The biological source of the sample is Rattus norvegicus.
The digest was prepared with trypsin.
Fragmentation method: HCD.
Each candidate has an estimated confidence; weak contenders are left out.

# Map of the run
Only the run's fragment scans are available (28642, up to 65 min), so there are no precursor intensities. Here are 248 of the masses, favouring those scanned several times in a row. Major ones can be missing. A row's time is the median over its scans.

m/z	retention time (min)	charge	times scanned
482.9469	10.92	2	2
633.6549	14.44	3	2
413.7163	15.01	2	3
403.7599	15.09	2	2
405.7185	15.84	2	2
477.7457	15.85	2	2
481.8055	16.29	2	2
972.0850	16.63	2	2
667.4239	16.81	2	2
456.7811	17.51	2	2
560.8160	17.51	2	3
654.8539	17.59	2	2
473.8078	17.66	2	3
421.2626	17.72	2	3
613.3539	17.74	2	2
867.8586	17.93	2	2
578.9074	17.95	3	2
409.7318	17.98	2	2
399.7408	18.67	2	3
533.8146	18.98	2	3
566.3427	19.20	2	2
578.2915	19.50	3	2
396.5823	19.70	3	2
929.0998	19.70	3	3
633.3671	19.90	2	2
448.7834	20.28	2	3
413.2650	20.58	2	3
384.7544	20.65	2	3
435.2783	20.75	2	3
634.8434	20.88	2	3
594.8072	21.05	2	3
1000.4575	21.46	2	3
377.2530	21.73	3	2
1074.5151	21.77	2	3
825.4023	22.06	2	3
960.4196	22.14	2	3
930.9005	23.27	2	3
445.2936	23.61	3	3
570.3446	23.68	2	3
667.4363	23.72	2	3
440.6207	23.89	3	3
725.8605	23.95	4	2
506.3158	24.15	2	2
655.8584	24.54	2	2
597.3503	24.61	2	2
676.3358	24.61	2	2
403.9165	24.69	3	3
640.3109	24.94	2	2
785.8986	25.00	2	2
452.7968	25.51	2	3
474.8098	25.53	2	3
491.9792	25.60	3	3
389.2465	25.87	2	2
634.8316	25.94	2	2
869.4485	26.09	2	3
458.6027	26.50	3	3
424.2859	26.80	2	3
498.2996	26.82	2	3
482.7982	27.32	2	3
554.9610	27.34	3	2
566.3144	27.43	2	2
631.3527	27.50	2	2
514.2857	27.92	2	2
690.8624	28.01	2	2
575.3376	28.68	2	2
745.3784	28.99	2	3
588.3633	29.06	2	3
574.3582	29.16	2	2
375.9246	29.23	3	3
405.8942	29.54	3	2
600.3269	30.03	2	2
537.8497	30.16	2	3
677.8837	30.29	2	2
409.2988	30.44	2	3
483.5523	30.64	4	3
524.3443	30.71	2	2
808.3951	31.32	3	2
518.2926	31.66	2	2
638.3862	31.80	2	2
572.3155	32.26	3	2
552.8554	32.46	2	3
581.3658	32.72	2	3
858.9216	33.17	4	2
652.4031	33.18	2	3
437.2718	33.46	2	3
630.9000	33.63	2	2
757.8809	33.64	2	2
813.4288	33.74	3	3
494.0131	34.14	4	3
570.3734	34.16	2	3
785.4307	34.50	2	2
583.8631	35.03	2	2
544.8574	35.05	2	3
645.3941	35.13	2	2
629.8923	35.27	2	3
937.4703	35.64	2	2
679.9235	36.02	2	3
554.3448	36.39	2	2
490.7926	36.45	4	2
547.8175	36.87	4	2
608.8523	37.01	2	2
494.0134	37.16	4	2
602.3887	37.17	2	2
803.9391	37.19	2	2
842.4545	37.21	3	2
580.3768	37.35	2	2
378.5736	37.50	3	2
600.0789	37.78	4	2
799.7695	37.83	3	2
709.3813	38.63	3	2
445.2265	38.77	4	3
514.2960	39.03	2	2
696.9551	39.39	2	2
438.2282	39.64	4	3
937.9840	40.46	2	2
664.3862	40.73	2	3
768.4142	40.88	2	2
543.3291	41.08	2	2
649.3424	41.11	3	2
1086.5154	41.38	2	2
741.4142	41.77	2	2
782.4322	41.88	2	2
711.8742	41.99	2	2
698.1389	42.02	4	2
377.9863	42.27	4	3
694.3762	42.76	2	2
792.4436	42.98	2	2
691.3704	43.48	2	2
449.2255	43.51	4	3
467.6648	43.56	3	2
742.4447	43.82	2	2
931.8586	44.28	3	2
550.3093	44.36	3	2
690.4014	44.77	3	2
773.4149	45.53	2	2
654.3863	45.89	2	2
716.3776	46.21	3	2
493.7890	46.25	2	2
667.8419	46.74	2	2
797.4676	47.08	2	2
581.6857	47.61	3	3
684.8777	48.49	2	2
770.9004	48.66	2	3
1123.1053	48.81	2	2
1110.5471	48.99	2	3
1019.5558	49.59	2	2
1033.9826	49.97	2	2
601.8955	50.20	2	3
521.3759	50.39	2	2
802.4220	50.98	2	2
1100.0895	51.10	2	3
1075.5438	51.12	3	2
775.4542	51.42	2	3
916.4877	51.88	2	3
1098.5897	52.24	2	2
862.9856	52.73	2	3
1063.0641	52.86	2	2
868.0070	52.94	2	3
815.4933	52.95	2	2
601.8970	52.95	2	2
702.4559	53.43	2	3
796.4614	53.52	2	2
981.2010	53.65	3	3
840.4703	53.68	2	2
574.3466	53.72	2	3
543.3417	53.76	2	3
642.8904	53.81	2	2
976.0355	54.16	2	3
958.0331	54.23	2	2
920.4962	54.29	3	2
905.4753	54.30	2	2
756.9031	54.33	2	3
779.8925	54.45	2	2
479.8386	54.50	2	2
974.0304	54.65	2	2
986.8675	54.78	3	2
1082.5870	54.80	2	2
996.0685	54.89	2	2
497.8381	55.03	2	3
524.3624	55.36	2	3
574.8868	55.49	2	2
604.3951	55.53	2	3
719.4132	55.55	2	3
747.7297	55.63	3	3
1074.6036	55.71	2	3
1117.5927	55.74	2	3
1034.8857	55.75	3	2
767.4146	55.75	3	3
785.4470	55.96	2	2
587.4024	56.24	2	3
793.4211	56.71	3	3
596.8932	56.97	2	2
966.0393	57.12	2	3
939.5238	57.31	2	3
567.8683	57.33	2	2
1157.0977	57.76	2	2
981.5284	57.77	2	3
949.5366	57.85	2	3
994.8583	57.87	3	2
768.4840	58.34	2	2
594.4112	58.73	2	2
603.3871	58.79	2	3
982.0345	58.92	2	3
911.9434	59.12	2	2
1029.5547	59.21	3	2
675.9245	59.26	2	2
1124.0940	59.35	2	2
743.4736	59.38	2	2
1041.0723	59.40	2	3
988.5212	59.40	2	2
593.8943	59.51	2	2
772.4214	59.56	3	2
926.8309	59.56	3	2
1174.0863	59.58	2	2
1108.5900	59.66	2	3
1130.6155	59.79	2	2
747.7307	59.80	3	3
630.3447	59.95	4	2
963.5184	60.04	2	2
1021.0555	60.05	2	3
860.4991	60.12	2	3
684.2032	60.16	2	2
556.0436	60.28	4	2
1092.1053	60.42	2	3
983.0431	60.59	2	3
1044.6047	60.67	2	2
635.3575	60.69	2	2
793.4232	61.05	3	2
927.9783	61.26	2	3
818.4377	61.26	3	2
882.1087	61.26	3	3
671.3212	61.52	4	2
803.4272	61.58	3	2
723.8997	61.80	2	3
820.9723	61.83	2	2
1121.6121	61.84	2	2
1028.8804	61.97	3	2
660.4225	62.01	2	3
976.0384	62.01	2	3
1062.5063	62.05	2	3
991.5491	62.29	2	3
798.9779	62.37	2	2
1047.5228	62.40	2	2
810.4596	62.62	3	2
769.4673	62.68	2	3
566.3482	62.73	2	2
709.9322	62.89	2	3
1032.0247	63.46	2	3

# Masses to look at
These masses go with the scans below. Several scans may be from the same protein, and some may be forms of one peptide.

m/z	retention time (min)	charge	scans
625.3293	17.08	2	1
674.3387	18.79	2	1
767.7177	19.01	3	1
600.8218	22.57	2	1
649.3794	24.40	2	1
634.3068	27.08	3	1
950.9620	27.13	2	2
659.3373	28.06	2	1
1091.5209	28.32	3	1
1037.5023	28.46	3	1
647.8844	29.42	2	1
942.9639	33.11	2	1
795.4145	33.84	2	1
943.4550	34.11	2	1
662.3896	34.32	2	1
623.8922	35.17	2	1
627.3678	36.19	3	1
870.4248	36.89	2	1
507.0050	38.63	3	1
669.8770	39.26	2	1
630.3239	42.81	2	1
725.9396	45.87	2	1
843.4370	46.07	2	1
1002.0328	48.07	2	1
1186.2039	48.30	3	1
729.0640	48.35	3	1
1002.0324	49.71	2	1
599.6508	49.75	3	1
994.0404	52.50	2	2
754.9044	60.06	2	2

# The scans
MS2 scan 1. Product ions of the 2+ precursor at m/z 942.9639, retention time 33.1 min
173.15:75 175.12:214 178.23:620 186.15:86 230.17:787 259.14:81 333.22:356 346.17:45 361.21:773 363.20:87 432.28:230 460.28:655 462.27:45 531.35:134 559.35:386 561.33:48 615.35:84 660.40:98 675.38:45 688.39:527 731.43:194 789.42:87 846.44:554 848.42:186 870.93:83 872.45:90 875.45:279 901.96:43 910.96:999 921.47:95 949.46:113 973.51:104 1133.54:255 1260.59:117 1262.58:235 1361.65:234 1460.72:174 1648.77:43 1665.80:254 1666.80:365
Suggested sequence: [+229.1629]-MVVEC[+57.0215]TM[+15.9949]NNVVSTR (secure)
From: Fatty acid-binding protein 9 (Fabp9, P55054)
Matched peaks:
p-CH4SO(2+)	910.96
cleaved tag	230.17
b1	361.21
b2	460.28
b4	688.39
b3	559.35
a1	333.22
y10-CH4SO	1133.54
y11-CH4SO	1262.58
y12-CH4SO	1361.65
a2	432.28
y1	175.12
b5	848.42
y13-CH4SO	1460.72
a3	531.35
b9-CH4SO	1260.59
b6	949.46
y9-CH4SO	973.51
a4	660.40
a6	921.47
y8-CH4SO	872.45
y7	789.42
y3	363.20
y2-NH3	259.14
y5	561.33
y6	675.38
y3-NH3	346.17
y4	462.27

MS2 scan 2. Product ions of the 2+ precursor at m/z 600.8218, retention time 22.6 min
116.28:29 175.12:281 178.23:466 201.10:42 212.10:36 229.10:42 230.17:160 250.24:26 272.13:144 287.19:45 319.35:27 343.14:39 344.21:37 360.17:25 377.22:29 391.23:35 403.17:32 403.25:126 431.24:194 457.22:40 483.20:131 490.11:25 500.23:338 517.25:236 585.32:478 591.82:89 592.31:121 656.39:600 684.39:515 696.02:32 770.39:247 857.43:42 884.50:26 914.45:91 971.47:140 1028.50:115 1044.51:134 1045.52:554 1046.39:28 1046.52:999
Suggested sequence: [+229.1629]-GGSPGVPMNR (secure)
From: Monofunctional C1-tetrahydrofolate synthase, mitochondrial (Mthfd1l, B2GUZ3)
Matched peaks:
a6	656.39
b6	684.39
b5	585.32
y4-NH3	500.23
y1	175.12
y7	770.39
y4	517.25
b3	431.24
cleaved tag	230.17
y2-NH3	272.13
a3	403.25
p-NH3(2+)	592.31
y9	914.45
p-H2O(2+)	591.82
b1	287.19
y8	857.43
internal-PM	229.10
internal-PM-CO	201.10
internal-PMN	343.14
b2	344.21
y3-NH3	403.17

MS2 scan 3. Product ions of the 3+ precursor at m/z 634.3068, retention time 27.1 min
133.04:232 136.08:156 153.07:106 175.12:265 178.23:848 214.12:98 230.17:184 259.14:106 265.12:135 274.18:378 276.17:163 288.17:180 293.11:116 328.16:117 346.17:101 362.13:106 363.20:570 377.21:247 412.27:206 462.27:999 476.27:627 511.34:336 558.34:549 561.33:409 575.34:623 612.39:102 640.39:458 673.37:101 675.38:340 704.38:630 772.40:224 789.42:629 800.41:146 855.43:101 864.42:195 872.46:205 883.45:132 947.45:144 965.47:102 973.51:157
Against scan 1, the neutral mass is about 15.99 Da heavier. The peaks in common include that scan's y1, y3, y4, y5, y6 and y7. Moved by the same mass: scan 1's b1 to 377.21, b2 to 476.27, b3 to 575.34, b4 to 704.38, b5 to 864.42.
Suggested sequence: [+229.1629]-M[+15.9949]VVEC[+57.0215]TM[+15.9949]NNVVSTR (secure)
From: Fatty acid-binding protein 9 (Fabp9, P55054)
Matched peaks:
y4	462.27
b4	704.38
y7	789.42
b2	476.27
b3	575.34
y3	363.20
b4-CH4SO	640.39
y5	561.33
y6	675.38
b3-CH4SO	511.34
y1	175.12
b1	377.21
imm C(cam)	133.04
y7-NH3	772.40
b2-CH4SO	412.27
y8-CH4SO	872.46
b5	864.42
cleaved tag	230.17
y2	276.17
y9-CH4SO	973.51
b5-CH4SO	800.41
b6-H2O	947.45
internal-NNV	328.16
y2-NH3	259.14
b6	965.47
y3-NH3	346.17
internal-NV	214.12

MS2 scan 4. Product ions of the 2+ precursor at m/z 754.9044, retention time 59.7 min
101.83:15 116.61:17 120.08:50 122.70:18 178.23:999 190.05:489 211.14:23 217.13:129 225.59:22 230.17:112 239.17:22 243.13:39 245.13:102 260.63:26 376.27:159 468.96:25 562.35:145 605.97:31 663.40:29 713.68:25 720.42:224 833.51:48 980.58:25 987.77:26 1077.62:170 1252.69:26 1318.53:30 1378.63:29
Suggested sequence: [+42.0106]-M[+15.9949]IEPFLGTWK[+229.1629] (secure)
From: Fatty acid-binding protein 9 (Fabp9, P55054)
Matched peaks:
b1	190.05
y4	720.42
y7	1077.62
y1	376.27
y2	562.35
internal-PF-CO	217.13
cleaved tag	230.17
internal-PF	245.13
imm F	120.08
y5	833.51
internal-IE	243.13
y3	663.40
y6	980.58

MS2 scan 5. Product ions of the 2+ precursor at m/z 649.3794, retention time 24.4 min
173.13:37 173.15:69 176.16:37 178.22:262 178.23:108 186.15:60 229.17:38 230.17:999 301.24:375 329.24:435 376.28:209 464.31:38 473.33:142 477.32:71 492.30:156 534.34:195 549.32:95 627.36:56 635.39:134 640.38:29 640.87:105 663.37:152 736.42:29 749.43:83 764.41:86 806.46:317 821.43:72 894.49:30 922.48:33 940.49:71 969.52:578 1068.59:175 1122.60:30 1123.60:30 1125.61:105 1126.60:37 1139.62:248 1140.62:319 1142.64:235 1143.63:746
Suggested sequence: [+229.1629]-VYGNTGTK[+229.1629] (secure)
From: Pre-mRNA 3'-end-processing factor FIP1 (Fip1l1, Q5U317)
Matched peaks:
cleaved tag	230.17
y7	969.52
b1	329.24
a1	301.24
y6	806.46
y1	376.28
y3	534.34
b2	492.30
b4	663.37
y4	635.39
p-NH3(2+)	640.87
b3	549.32
b5	764.41
y5	749.43
b6	821.43
y2	477.32
a2	464.31
b7	922.48
a7	894.49
a5	736.42
p-H2O(2+)	640.38

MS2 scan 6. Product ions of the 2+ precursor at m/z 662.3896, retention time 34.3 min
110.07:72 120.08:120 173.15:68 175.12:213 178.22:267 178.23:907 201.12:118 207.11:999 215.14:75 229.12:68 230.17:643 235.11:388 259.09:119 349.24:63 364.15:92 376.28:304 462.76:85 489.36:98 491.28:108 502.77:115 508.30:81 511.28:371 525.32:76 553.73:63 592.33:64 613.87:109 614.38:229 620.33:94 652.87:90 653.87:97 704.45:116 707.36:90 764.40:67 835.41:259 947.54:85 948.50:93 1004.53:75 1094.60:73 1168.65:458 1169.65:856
Suggested sequence: [+229.1629]-FNESQIK[+229.1629] (secure)
From: Rho GTPase-activating protein 5 (Arhgap5, A6HBI5)
Matched peaks:
cleaved tag	230.17
y1	376.28
b5	835.41
imm F	120.08
y4	704.45
b2	491.28
y2	489.36
p-NH3(2+)	653.87
b3	620.33
b6	948.50
b4	707.36
y6	947.54
a3	592.33
a1	349.24

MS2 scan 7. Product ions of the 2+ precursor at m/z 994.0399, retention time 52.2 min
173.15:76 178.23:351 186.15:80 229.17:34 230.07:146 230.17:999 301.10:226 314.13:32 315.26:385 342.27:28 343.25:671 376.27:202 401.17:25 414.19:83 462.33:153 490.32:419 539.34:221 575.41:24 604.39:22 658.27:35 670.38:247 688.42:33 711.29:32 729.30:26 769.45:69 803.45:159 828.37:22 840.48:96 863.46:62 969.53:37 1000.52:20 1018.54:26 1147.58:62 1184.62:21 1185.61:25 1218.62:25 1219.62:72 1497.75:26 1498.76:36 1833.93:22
Suggested sequence: [+229.1629]-LFPTDSQEAVMYK[+229.1629] (probable)
From: Protein disulfide-isomerase-like protein of the testis (Pdilt, Q5XI02)
Matched peaks:
cleaved tag	230.17
b1	343.25
b2	490.32
a1	315.26
y3	670.38
y2	539.34
y1	376.27
b5	803.45
a2	462.33
y5	840.48
y4	769.45
b8	1147.58
y6	969.53
y11 M+1	1498.76
internal-PTDSQE	658.27
b4	688.42
internal-PTD	314.13
y11	1497.75
b7	1018.54
b9	1218.62
internal-PTDS	401.17
y8	1184.62
b7-H2O	1000.52

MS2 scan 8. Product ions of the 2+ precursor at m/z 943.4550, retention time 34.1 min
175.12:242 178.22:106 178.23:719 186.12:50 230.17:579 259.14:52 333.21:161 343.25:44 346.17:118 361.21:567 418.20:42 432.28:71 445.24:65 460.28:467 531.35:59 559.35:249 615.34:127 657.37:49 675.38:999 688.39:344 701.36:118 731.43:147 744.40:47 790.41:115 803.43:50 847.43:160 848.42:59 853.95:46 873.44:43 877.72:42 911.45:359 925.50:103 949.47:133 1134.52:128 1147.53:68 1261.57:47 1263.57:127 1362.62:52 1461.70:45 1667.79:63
Relative to scan 1, this peptide measures about 0.98 Da heavier. Shared peaks include that scan's b1, b2, b3, b4, b5, b6, y1 and y6. Shifted by that mass: scan 1's y7 to 790.41.
Suggested sequence: [+229.1629]-MVVEC[+57.0215]TM[+15.9949]N[+0.9840]NVVSTR (probable)
From: Fatty acid-binding protein 9 (Fabp9, P55054)
Matched peaks:
y6	675.38
cleaved tag	230.17
b1	361.21
b2	460.28
p-CH4SO(2+)	911.45
b4	688.39
b3	559.35
y1	175.12
a1	333.21
b6	949.47
y10-CH4SO	1134.52
y11-CH4SO	1263.57
y3-NH3	346.17
y7	790.41
a2	432.28
b8-CH4SO	1147.53
y4-NH3	445.24
b5	848.42
a3	531.35
y12-CH4SO	1362.62
y2-NH3	259.14
y6-H2O	657.37
b9-CH4SO	1261.57
y13-CH4SO	1461.70
y8-CH4SO	873.44

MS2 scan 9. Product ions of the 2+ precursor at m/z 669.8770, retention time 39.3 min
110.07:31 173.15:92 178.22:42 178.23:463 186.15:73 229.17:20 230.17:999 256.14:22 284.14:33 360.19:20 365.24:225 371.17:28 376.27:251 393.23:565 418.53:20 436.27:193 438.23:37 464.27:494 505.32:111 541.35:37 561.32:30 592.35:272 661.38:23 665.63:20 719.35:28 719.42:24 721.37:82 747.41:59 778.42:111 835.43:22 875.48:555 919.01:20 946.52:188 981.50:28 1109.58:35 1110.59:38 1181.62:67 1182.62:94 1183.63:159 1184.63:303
Suggested sequence: [+229.1629]-YAPWSEK[+229.1629] (secure)
From: Protein disulfide-isomerase-like protein of the testis (Pdilt, Q5XI02)
Matched peaks:
cleaved tag	230.17
b1	393.23
y5	875.48
b2	464.27
y3	592.35
y1	376.27
a1	365.24
a2	436.27
y6	946.52
y4	778.42
y2	505.32
b4	747.41
internal-PW	284.14
b3	561.32
internal-PWS	371.17
internal-PW-CO	256.14

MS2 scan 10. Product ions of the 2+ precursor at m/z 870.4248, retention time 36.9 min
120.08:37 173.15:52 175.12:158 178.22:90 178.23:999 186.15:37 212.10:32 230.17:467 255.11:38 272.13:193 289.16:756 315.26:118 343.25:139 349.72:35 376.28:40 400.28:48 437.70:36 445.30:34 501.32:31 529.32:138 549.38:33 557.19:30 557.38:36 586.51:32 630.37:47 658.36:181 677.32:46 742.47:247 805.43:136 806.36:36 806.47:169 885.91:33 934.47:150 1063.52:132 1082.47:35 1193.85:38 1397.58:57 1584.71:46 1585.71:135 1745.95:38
Suggested sequence: [+229.1629]-LGEEFEETTADNR (probable)
From: Fatty acid-binding protein 9 (Fabp9, P55054)
Matched peaks:
y2	289.16
cleaved tag	230.17
y2-NH3	272.13
b4	658.36
y1	175.12
b6	934.47
b1	343.25
b3	529.32
b5	805.43
b7	1063.52
a1	315.26
y12	1397.58
b2	400.28
a4	630.37
y6	677.32
imm F	120.08
y7	806.36
y9	1082.47
a3	501.32

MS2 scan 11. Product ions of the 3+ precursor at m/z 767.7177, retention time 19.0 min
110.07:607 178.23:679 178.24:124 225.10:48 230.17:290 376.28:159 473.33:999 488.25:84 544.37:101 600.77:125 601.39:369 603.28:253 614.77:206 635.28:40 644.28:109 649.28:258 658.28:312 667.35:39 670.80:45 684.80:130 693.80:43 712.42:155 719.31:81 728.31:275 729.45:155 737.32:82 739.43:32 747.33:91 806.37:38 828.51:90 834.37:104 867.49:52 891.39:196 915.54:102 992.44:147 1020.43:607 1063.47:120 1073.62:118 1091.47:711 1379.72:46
Suggested sequence: [+229.1629]-EEDSGSGEAHSASVQGAPK[+229.1629] (secure)
From: WASH complex subunit 1 (Washc1, B2RYF7)
Matched peaks:
y2	473.33
b9	1091.47
imm H	110.07
b8	1020.43
y4	601.39
b11(2+)	658.28
cleaved tag	230.17
b13-H2O(2+)	728.31
b11-H2O(2+)	649.28
b3	603.28
b10(2+)	614.77
b7	891.39
y1	376.28
y5-NH3	712.42
y5	729.45
a8	992.44
b12-H2O(2+)	684.80
a9	1063.47
y9	1073.62
b6	834.37
y7	915.54
y3	544.37
b5	747.33
y6	828.51
b2	488.25
b13(2+)	737.32
internal-HS	225.10
b12(2+)	693.80
a6	806.37

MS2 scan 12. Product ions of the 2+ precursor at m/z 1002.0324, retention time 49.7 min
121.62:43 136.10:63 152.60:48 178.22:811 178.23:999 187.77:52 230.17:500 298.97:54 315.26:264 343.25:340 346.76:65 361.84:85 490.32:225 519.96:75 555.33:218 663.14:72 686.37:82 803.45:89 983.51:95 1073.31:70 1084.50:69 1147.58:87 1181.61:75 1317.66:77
Compared with scan 7, this peptide measures about 15.99 Da heavier. Recurring here: scan 7's b1, b2, b5 and b8. Moved by the same mass: scan 7's y3 to 686.37.
Suggested sequence: [+229.1629]-LFPTDSQEAVM[+15.9949]YK[+229.1629] (probable)
From: Protein disulfide-isomerase-like protein of the testis (Pdilt, Q5XI02)
Matched peaks:
cleaved tag	230.17
b1	343.25
a1	315.26
b2	490.32
b5	803.45
b8	1147.58
y3	686.37
b10	1317.66

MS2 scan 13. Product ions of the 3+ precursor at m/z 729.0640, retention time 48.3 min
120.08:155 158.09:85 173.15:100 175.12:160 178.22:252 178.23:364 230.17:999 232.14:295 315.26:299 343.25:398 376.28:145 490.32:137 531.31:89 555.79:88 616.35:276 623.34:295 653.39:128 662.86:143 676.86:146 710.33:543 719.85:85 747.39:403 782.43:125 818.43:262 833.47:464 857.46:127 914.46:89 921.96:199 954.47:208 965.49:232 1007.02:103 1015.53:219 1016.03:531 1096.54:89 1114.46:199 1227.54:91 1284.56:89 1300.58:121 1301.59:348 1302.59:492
Suggested sequence: [+229.1629]-LFYEGN[+0.9840]RLEPISC[+57.0215]K[+229.1629] (secure)
From: Protein disulfide-isomerase-like protein of the testis (Pdilt, Q5XI02)
Matched peaks:
cleaved tag	230.17
y5	833.47
b1	343.25
a1	315.26
y3	623.34
y8(2+)	616.35
b6	954.47
y13(2+)	921.96
imm F	120.08
b9(2+)	676.86
y1	376.28
b2	490.32
b3	653.39
b4	782.43
b7(2+)	555.79

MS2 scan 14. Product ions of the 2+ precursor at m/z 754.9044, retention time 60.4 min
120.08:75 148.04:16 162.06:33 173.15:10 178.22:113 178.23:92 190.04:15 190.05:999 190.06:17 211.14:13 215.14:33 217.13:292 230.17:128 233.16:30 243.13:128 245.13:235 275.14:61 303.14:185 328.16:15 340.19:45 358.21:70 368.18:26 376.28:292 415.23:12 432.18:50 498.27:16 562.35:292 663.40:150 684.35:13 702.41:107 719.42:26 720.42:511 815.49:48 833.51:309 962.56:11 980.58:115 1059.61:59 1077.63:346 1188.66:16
Same precursor as scan 4. The peaks in common include that scan's b1, y1, y2, y3, y4, y5, y6 and y7.
Suggested sequence: [+42.0106]-M[+15.9949]IEPFLGTWK[+229.1629] (secure)
From: Fatty acid-binding protein 9 (Fabp9, P55054)
Matched peaks:
b1	190.05
y4	720.42
y7	1077.63
y5	833.51
internal-PF-CO	217.13
y2	562.35
y1	376.28
internal-PF	245.13
b2	303.14
y3	663.40
cleaved tag	230.17
internal-IE	243.13
y6	980.58
y4-H2O	702.41
imm F	120.08
internal-PFL	358.21
a2	275.14
y7-H2O	1059.61
b3	432.18
y5-H2O	815.49
internal-IEP	340.19
a1	162.06
internal-IE-CO	215.14
b3-CH4SO	368.18
y8-H2O	1188.66
internal-PFLG	415.23
y6-H2O	962.56

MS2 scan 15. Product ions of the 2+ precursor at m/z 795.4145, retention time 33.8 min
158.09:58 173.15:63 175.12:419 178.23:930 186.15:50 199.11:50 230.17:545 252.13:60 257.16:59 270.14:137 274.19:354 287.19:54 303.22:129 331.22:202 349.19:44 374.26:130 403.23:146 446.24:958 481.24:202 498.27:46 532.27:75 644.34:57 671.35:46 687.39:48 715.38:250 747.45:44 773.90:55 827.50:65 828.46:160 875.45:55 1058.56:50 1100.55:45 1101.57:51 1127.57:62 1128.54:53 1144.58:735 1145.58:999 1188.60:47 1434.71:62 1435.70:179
Suggested sequence: [+229.1629]-TDPTALTEEEVR (secure)
From: Monofunctional C1-tetrahydrofolate synthase, mitochondrial (Mthfd1l, B2GUZ3)
Matched peaks:
y10 M+1	1145.58
b2	446.24
y10	1144.58
cleaved tag	230.17
y1	175.12
y2	274.19
b5	715.38
b1	331.22
b6	828.46
y3	403.23
internal-PTA	270.14
a1	303.22
y4	532.27
internal-PTA-H2O	252.13
y2-NH3	257.16
y1-NH3	158.09
b4	644.34
y7	875.45
internal-PT	199.11
b8	1058.56
a5	687.39

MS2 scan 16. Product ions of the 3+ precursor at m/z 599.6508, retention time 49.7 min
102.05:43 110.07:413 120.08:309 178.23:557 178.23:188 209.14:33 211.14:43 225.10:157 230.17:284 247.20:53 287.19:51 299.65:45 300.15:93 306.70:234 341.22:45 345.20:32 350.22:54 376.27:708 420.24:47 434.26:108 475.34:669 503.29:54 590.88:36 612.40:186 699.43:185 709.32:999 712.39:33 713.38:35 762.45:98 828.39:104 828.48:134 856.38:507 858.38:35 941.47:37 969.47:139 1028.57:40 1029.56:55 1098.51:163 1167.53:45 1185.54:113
Suggested sequence: [+229.1629]-GFC[+57.0215]DFLESHVK[+229.1629] (secure)
From: Protein disulfide-isomerase-like protein of the testis (Pdilt, Q5XI02)
Matched peaks:
b4	709.32
y1	376.27
y2	475.34
b5	856.38
imm H	110.07
imm F	120.08
cleaved tag	230.17
y3(2+)	306.70
y3	612.40
y4	699.43
b7	1098.51
internal-SH	225.10
b6	969.47
y5	828.48
b8	1185.54
b2	434.26
a5	828.39
y4(2+)	350.22
b1	287.19
b8-H2O	1167.53
y4-H2O(2+)	341.22
imm E	102.05
a6	941.47

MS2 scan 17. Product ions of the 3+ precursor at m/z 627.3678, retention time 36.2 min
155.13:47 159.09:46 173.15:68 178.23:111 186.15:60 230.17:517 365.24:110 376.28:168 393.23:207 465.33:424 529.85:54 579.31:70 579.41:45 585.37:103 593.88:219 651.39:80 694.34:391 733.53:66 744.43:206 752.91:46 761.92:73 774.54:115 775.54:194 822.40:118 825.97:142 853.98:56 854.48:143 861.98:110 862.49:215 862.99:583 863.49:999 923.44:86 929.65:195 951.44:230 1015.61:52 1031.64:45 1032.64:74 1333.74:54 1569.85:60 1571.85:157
Suggested sequence: [+229.1629]-YWDQEPVK[+229.1629]K[+229.1629] (secure)
From: Protein disulfide-isomerase-like protein of the testis (Pdilt, Q5XI02)
Matched peaks:
cleaved tag	230.17
y4(2+)	465.33
b3	694.34
b5	951.44
y6(2+)	593.88
b1	393.23
y8(2+)	744.43
y4	929.65
y1	376.28
b4	822.40
a1	365.24
y6-NH3(2+)	585.37
a5	923.44
y7(2+)	651.39
b2	579.31
y2	733.53
y5(2+)	529.85
imm W	159.09
b8(2+)	752.91

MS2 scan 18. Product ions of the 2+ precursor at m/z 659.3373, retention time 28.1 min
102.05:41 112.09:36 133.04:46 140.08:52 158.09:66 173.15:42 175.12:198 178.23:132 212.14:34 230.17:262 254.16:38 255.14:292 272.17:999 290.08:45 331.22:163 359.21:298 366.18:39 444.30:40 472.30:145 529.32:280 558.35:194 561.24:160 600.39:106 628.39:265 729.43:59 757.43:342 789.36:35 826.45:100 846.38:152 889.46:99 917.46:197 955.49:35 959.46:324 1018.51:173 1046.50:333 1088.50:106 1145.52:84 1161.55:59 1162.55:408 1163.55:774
Suggested sequence: [+229.1629]-ELGVEC[+57.0215]EPR (secure)
From: Fatty acid-binding protein 9 (Fabp9, P55054)
Matched peaks:
y2	272.17
b5	757.43
b7	1046.50
y8	959.46
b1	359.21
y2-NH3	255.14
b3	529.32
b4	628.39
cleaved tag	230.17
y1	175.12
b6	917.46
a7	1018.51
a1	331.22
y4	561.24
y7	846.38
b2	472.30
a4	600.39
a6	889.46
y1-NH3	158.09
a5	729.43
imm C(cam)	133.04
internal-EC[+57.0215]	290.08
imm E	102.05
a2	444.30
y2-H2O	254.16
imm R-NH3	112.09
y6	789.36

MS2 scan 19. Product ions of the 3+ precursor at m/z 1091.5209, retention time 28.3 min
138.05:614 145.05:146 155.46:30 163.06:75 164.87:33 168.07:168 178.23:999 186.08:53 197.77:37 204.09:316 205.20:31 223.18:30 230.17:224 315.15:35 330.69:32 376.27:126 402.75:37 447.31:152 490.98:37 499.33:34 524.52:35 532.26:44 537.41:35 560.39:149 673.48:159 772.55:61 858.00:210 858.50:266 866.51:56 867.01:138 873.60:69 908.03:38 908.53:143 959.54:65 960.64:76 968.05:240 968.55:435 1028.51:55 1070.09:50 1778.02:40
Suggested sequence: [+229.1629]-YQN[+1540.5285]HSTVIIAK[+229.1629] (probable)
From: Protein disulfide-isomerase-like protein of the testis (Pdilt, Q5XI02)
Matched peaks:
oxonium HexNAc fragment	138.05
Y1(2+) M+1	968.55
oxonium HexNAc	204.09
Y1(2+)	968.05
cleaved tag	230.17
oxonium HexNAc-2H2O	168.07
y4	673.48
y2	447.31
y3	560.39
y1	376.27
y7	960.64
y6	873.60
y5	772.55
Y0(2+)	866.51
oxonium HexNAc-H2O	186.08

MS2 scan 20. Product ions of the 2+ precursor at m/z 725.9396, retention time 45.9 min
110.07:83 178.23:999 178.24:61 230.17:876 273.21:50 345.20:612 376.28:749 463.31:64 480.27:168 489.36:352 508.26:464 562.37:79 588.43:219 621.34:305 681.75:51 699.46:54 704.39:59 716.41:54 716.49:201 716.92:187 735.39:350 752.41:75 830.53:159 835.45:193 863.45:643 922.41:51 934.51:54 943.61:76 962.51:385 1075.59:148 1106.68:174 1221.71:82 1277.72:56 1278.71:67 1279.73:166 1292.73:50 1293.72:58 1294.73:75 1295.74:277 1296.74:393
Suggested sequence: [+229.1629]-DYLNQVIK[+229.1629] (secure)
From: Protein disulfide-isomerase-like protein of the testis (Pdilt, Q5XI02)
Matched peaks:
cleaved tag	230.17
y1	376.28
b5	863.45
b1	345.20
b2	508.26
b6	962.51
y2	489.36
b4	735.39
b3	621.34
y3	588.43
y4	716.49
a5	835.45
y7	1106.68
a2	480.27
y5	830.53
b7	1075.59
y6	943.61
y4-NH3	699.46
a6	934.51

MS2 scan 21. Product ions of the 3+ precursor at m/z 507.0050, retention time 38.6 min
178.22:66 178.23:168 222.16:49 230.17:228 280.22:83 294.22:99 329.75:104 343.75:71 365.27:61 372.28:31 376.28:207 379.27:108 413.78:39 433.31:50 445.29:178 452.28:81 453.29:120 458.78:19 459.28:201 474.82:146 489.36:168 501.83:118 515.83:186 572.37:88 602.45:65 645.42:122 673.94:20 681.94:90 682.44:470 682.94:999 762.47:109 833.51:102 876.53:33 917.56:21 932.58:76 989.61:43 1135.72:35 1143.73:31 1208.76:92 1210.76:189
Suggested sequence: [+229.1629]-K[+229.1629]VAC[+57.0215]LIK[+229.1629] (secure)
From: Fatty acid-binding protein 9 (Fabp9, P55054)
Matched peaks:
cleaved tag	230.17
y1	376.28
b4(2+)	459.28
b5(2+)	515.83
y2	489.36
y4	762.47
b3(2+)	379.27
y5	833.51
b1(2+)	294.22
b6(2+)	572.37
y6	932.58
b2(2+)	343.75
y3	602.45
b6	1143.73
b4	917.56

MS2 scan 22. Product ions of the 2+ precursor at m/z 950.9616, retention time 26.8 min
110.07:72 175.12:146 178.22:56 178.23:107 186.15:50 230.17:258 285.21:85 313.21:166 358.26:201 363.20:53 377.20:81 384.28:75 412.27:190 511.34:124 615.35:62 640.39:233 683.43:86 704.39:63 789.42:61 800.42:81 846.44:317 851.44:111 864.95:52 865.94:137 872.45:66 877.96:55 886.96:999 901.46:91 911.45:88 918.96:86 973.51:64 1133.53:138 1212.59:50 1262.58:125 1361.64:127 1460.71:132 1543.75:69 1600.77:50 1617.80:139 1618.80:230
The same neutral mass as scan 3, at another charge and at about the same time. Recurring here: that scan's b1, b4, y1, y3 and y7.
Suggested sequence: [+229.1629]-M[+15.9949]VVEC[+57.0215]TM[+15.9949]NNVVSTR (probable)
From: Fatty acid-binding protein 9 (Fabp9, P55054)
Matched peaks:
cleaved tag	230.17
b4-CH4SO	640.39
b2-CH4SO	412.27
y1	175.12
y10-CH4SO	1133.53
y13-CH4SO	1460.71
y12-CH4SO	1361.64
y11-CH4SO	1262.58
b3-CH4SO	511.34
b6-CH4SO	901.46
p-CH4SO(2+)	918.96
b1	377.20
b5-CH4SO	800.42
y8-CH4SO	872.45
y9-CH4SO	973.51
b4	704.39
y7	789.42
y3	363.20

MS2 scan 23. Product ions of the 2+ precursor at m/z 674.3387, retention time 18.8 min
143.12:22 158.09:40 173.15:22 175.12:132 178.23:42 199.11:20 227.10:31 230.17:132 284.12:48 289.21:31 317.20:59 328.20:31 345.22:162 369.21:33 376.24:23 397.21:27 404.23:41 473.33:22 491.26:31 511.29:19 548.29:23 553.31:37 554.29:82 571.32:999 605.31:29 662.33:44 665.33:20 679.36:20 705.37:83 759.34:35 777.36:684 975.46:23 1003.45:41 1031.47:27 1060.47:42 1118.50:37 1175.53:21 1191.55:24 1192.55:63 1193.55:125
Suggested sequence: [+229.1629]-SSSGGGDPEGLR (secure)
From: Monofunctional C1-tetrahydrofolate synthase, mitochondrial (Mthfd1l, B2GUZ3)
Matched peaks:
y5	571.32
b7	777.36
y3	345.22
y1	175.12
cleaved tag	230.17
y5-NH3	554.29
b1	317.20
internal-PEG	284.12
b6	662.33
b10	1060.47
b9	1003.45
b2	404.23
y1-NH3	158.09
y5-H2O	553.31
b7-H2O	759.34
y3-NH3	328.20
b3	491.26
internal-PE	227.10
a1	289.21
b5	605.31
internal-PEGL	397.21
y11	1031.47
b4	548.29
a9	975.46
a2	376.24
internal-PE-CO	199.11
p-H2O(2+)	665.33

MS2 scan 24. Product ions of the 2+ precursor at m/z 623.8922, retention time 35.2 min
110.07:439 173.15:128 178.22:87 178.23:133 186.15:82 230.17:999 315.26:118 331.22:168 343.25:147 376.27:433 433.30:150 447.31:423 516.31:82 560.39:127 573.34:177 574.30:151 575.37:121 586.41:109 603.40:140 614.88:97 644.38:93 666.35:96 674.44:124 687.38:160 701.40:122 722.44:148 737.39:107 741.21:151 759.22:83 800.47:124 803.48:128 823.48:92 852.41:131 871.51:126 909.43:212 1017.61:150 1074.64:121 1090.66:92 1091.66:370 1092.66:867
Suggested sequence: [+229.1629]-TIEAGIGK[+229.1629] (secure)
From: Rho GTPase-activating protein 5 (Arhgap5, A6HBI5)
Matched peaks:
cleaved tag	230.17
y1	376.27
b3	573.34
b1	331.22
y2	433.30
y4	603.40
y6	803.48
b7	871.51
y5	674.44
b5	701.40
p-H2O(2+)	614.88
b4	644.38

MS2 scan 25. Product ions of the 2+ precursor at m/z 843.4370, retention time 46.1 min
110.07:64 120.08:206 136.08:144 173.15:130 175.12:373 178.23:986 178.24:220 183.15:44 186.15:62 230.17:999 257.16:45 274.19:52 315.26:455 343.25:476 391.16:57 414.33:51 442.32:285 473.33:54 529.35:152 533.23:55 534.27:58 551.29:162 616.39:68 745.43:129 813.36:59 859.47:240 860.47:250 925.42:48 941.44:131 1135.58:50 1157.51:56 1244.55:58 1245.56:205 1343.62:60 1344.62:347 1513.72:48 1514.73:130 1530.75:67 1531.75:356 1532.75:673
Suggested sequence: [+229.1629]-LVSSENFENYVR (secure)
From: Fatty acid-binding protein 9 (Fabp9, P55054)
Matched peaks:
cleaved tag	230.17
b1	343.25
a1	315.26
y1	175.12
b2	442.32
b6 M+1	860.47
b6	859.47
imm F	120.08
y4	551.29
b3	529.35
imm Y	136.08
y7	941.44
b5	745.43
b4	616.39
y11	1343.62
y10	1244.55
y4-NH3	534.27
internal-ENF	391.16
y9	1157.51
y2	274.19
a2	414.33
b8	1135.58
y2-NH3	257.16

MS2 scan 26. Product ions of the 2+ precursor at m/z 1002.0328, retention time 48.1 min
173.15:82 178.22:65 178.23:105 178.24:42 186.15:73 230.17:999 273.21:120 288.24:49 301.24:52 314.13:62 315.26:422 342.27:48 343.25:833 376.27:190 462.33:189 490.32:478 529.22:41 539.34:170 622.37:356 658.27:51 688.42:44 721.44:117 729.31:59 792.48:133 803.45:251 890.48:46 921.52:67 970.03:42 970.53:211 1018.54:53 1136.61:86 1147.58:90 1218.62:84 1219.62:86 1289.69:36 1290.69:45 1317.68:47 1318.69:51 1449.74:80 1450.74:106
Same precursor as scan 12, but 2 min earlier. Recurring here: scan 12's b1, b2, b5, b8 and b10.
Suggested sequence: [+229.1629]-LFPTDSQEAVM[+15.9949]YK[+229.1629] (secure)
From: Protein disulfide-isomerase-like protein of the testis (Pdilt, Q5XI02)
Matched peaks:
cleaved tag	230.17
b1	343.25
b2	490.32
a1	315.26
y3-CH4SO	622.37
b5	803.45
y1	376.27
a2	462.33
y2	539.34
y5-CH4SO	792.48
y4-CH4SO	721.44
y11-CH4SO M+1	1450.74
b8	1147.58
y8-CH4SO	1136.61
b9 M+1	1219.62
b9	1218.62
y11-CH4SO	1449.74
y6-CH4SO	921.52
internal-PTD	314.13
b7	1018.54
b10 M+1	1318.69
internal-PTDSQE	658.27
b10	1317.68
b6	890.48
a10 M+1	1290.69
b4	688.42
p-CH4SO(2+)	970.03
internal-PTDSQ	529.22
a10	1289.69

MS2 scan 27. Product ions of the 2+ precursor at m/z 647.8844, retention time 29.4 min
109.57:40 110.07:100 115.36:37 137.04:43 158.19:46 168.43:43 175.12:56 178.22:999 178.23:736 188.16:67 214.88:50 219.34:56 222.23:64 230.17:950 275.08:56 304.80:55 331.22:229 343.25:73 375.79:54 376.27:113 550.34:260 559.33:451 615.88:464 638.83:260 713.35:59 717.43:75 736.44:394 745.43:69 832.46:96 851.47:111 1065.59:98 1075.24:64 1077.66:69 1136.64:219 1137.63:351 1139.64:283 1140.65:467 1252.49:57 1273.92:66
Suggested sequence: [+229.1629]-TLDSVSSK[+229.1629] (secure)
From: Prominin 1 (Prom1, A0A0G2JWD0)
Matched peaks:
cleaved tag	230.17
b3	559.33
y5	736.44
y3	550.34
b1	331.22
y1	376.27
y6	851.47
b6	832.46
a5	717.43
b5	745.43

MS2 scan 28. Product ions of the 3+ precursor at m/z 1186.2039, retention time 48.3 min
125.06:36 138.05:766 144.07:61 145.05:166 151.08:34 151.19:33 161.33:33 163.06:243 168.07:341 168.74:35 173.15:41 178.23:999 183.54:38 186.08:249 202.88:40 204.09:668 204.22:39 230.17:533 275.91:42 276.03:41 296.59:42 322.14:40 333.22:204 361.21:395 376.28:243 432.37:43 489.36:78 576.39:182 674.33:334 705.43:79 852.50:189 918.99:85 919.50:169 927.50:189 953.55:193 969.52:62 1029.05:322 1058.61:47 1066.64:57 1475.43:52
Suggested sequence: [+229.1629]-MPTDN[+1702.5813]ITFESLK[+229.1629] (probable)
From: Protein disulfide-isomerase-like protein of the testis (Pdilt, Q5XI02)
Matched peaks:
oxonium HexNAc fragment	138.05
oxonium HexNAc	204.09
cleaved tag	230.17
b1	361.21
oxonium HexNAc-2H2O	168.07
b4	674.33
Y1(2+)	1029.05
oxonium HexNAc-H2O	186.08
y1	376.28
a1	333.22
y6	953.55
y5	852.50
Y0(2+)	927.50
y3	576.39
y4	705.43
y2	489.36
oxonium HexNAc fragment	144.07
y7	1066.64

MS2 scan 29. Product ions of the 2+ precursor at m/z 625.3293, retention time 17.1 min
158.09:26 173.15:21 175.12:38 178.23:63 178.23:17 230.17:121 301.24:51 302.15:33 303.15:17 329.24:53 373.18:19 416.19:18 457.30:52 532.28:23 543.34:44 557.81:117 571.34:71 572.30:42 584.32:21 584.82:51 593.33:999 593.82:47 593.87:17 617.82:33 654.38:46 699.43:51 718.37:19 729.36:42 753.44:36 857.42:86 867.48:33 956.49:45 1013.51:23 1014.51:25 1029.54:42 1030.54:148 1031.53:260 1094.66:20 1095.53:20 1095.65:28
Suggested sequence: [+229.1629]-VQNM[+15.9949]VNSGR (probable)
From: Monofunctional C1-tetrahydrofolate synthase, mitochondrial (Mthfd1l, B2GUZ3)
Matched peaks:
p-CH4SO(2+)	593.33
cleaved tag	230.17
y8-CH4SO	857.42
b3	571.34
b1	329.24
b2	457.30
a1	301.24
b4-CH4SO	654.38
a3	543.34
y7-CH4SO	729.36
y1	175.12
b5-CH4SO	753.44
b6-CH4SO	867.48
y3-NH3	302.15
y1-NH3	158.09
y5	532.28
b4	718.37
y4-NH3	416.19

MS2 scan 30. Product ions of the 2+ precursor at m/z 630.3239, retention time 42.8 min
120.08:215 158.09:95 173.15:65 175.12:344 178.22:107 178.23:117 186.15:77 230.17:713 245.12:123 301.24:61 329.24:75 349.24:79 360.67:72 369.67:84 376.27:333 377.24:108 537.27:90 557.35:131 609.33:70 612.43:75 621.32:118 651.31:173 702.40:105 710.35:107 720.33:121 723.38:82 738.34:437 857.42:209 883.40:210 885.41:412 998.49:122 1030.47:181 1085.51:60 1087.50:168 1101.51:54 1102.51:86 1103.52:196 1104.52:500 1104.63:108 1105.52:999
Suggested sequence: [+229.1629]-FC[+57.0215]NSFLSR (secure)
From: Protein disulfide-isomerase-like protein of the testis (Pdilt, Q5XI02)
Matched peaks:
cleaved tag	230.17
b4	738.34
b5	885.41
y1	175.12
imm F	120.08
y7	883.40
a5	857.42
b3	651.31
y2-NH3	245.12
b6	998.49
b4-H2O	720.33
p-H2O(2+)	621.32
b1	377.24
a4	710.35
y1-NH3	158.09
b2	537.27
y6	723.38
a1	349.24
y5	609.33

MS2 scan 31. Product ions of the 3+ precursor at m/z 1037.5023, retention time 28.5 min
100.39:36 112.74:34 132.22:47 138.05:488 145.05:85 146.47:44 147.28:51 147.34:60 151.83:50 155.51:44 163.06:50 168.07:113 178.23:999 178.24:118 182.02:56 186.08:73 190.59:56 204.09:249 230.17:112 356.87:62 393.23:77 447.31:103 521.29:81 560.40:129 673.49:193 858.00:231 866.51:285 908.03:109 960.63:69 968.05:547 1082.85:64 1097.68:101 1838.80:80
Suggested sequence: [+229.1629]-YQN[+1378.4757]HSTVIIAK[+229.1629] (probable)
From: Protein disulfide-isomerase-like protein of the testis (Pdilt, Q5XI02)
Matched peaks:
Y1(2+)	968.05
oxonium HexNAc fragment	138.05
Y0(2+)	866.51
oxonium HexNAc	204.09
y4	673.49
y3	560.40
oxonium HexNAc-2H2O	168.07
cleaved tag	230.17
y2	447.31
y8	1097.68
b2	521.29
b1	393.23
oxonium HexNAc-H2O	186.08
y7	960.63

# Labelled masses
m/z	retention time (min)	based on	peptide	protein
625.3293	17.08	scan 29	[+229.1629]-VQNM[+15.9949]VNSGR	Mthfd1l
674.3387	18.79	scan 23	[+229.1629]-SSSGGGDPEGLR	Mthfd1l
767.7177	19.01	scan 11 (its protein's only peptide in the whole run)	[+229.1629]-EEDSGSGEAHSASVQGAPK[+229.1629]	Washc1 (rests on one peptide)
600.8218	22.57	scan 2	[+229.1629]-GGSPGVPMNR	Mthfd1l
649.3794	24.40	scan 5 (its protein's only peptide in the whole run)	[+229.1629]-VYGNTGTK[+229.1629]	Fip1l1 (rests on one peptide)
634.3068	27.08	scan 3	[+229.1629]-M[+15.9949]VVEC[+57.0215]TM[+15.9949]NNVVSTR	Fabp9
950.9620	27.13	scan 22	[+229.1629]-M[+15.9949]VVEC[+57.0215]TM[+15.9949]NNVVSTR	Fabp9
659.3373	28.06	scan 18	[+229.1629]-ELGVEC[+57.0215]EPR	Fabp9
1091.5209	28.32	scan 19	[+229.1629]-YQN[+1540.5285]HSTVIIAK[+229.1629]	Pdilt
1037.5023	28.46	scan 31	[+229.1629]-YQN[+1378.4757]HSTVIIAK[+229.1629]	Pdilt
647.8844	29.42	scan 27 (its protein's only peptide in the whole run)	[+229.1629]-TLDSVSSK[+229.1629]	Prom1 (rests on one peptide)
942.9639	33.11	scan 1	[+229.1629]-MVVEC[+57.0215]TM[+15.9949]NNVVSTR	Fabp9
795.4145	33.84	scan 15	[+229.1629]-TDPTALTEEEVR	Mthfd1l
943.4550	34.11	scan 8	[+229.1629]-MVVEC[+57.0215]TM[+15.9949]N[+0.9840]NVVSTR	Fabp9
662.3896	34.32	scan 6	[+229.1629]-FNESQIK[+229.1629]	Arhgap5
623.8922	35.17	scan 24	[+229.1629]-TIEAGIGK[+229.1629]	Arhgap5
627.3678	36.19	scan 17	[+229.1629]-YWDQEPVK[+229.1629]K[+229.1629]	Pdilt
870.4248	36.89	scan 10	[+229.1629]-LGEEFEETTADNR	Fabp9
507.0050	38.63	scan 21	[+229.1629]-K[+229.1629]VAC[+57.0215]LIK[+229.1629]	Fabp9
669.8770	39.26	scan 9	[+229.1629]-YAPWSEK[+229.1629]	Pdilt
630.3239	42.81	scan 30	[+229.1629]-FC[+57.0215]NSFLSR	Pdilt
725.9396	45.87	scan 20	[+229.1629]-DYLNQVIK[+229.1629]	Pdilt
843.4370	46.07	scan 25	[+229.1629]-LVSSENFENYVR	Fabp9
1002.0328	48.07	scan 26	[+229.1629]-LFPTDSQEAVM[+15.9949]YK[+229.1629]	Pdilt
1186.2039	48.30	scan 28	[+229.1629]-MPTDN[+1702.5813]ITFESLK[+229.1629]	Pdilt
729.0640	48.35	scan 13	[+229.1629]-LFYEGN[+0.9840]RLEPISC[+57.0215]K[+229.1629]	Pdilt
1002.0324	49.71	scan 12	[+229.1629]-LFPTDSQEAVM[+15.9949]YK[+229.1629]	Pdilt
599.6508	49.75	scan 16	[+229.1629]-GFC[+57.0215]DFLESHVK[+229.1629]	Pdilt
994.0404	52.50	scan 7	[+229.1629]-LFPTDSQEAVMYK[+229.1629]	Pdilt
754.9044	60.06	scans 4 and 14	[+42.0106]-M[+15.9949]IEPFLGTWK[+229.1629]	Fabp9

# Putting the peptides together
- Scans 1, 3, 4, 8, 10, 14, 18, 21, 22 and 25: 6 peptides of Fatty acid-binding protein 9 (Fabp9, P55054). These scans cover residues 1-38, 67-79 and 114-127 of its 132 residues.
- Scans 2, 15, 23 and 29: 4 peptides of Monofunctional C1-tetrahydrofolate synthase, mitochondrial (Mthfd1l, B2GUZ3). These scans cover residues 36-47, 301-310, 326-334 and 547-558 of its 977 residues.
- Scans 6 and 24: 2 peptides of Rho GTPase-activating protein 5 (Arhgap5, A6HBI5). These scans cover residues 741-747 and 1061-1068 of its 1503 residues.
- Scans 7, 9, 12, 13, 16, 17, 19, 20, 26, 28, 30 and 31: 9 peptides of Protein disulfide-isomerase-like protein of the testis (Pdilt, Q5XI02). These scans cover residues 120-133, 241-248, 346-357, 359-366, 380-388, 410-416, 431-441, 462-474 and 481-491 of its 590 residues.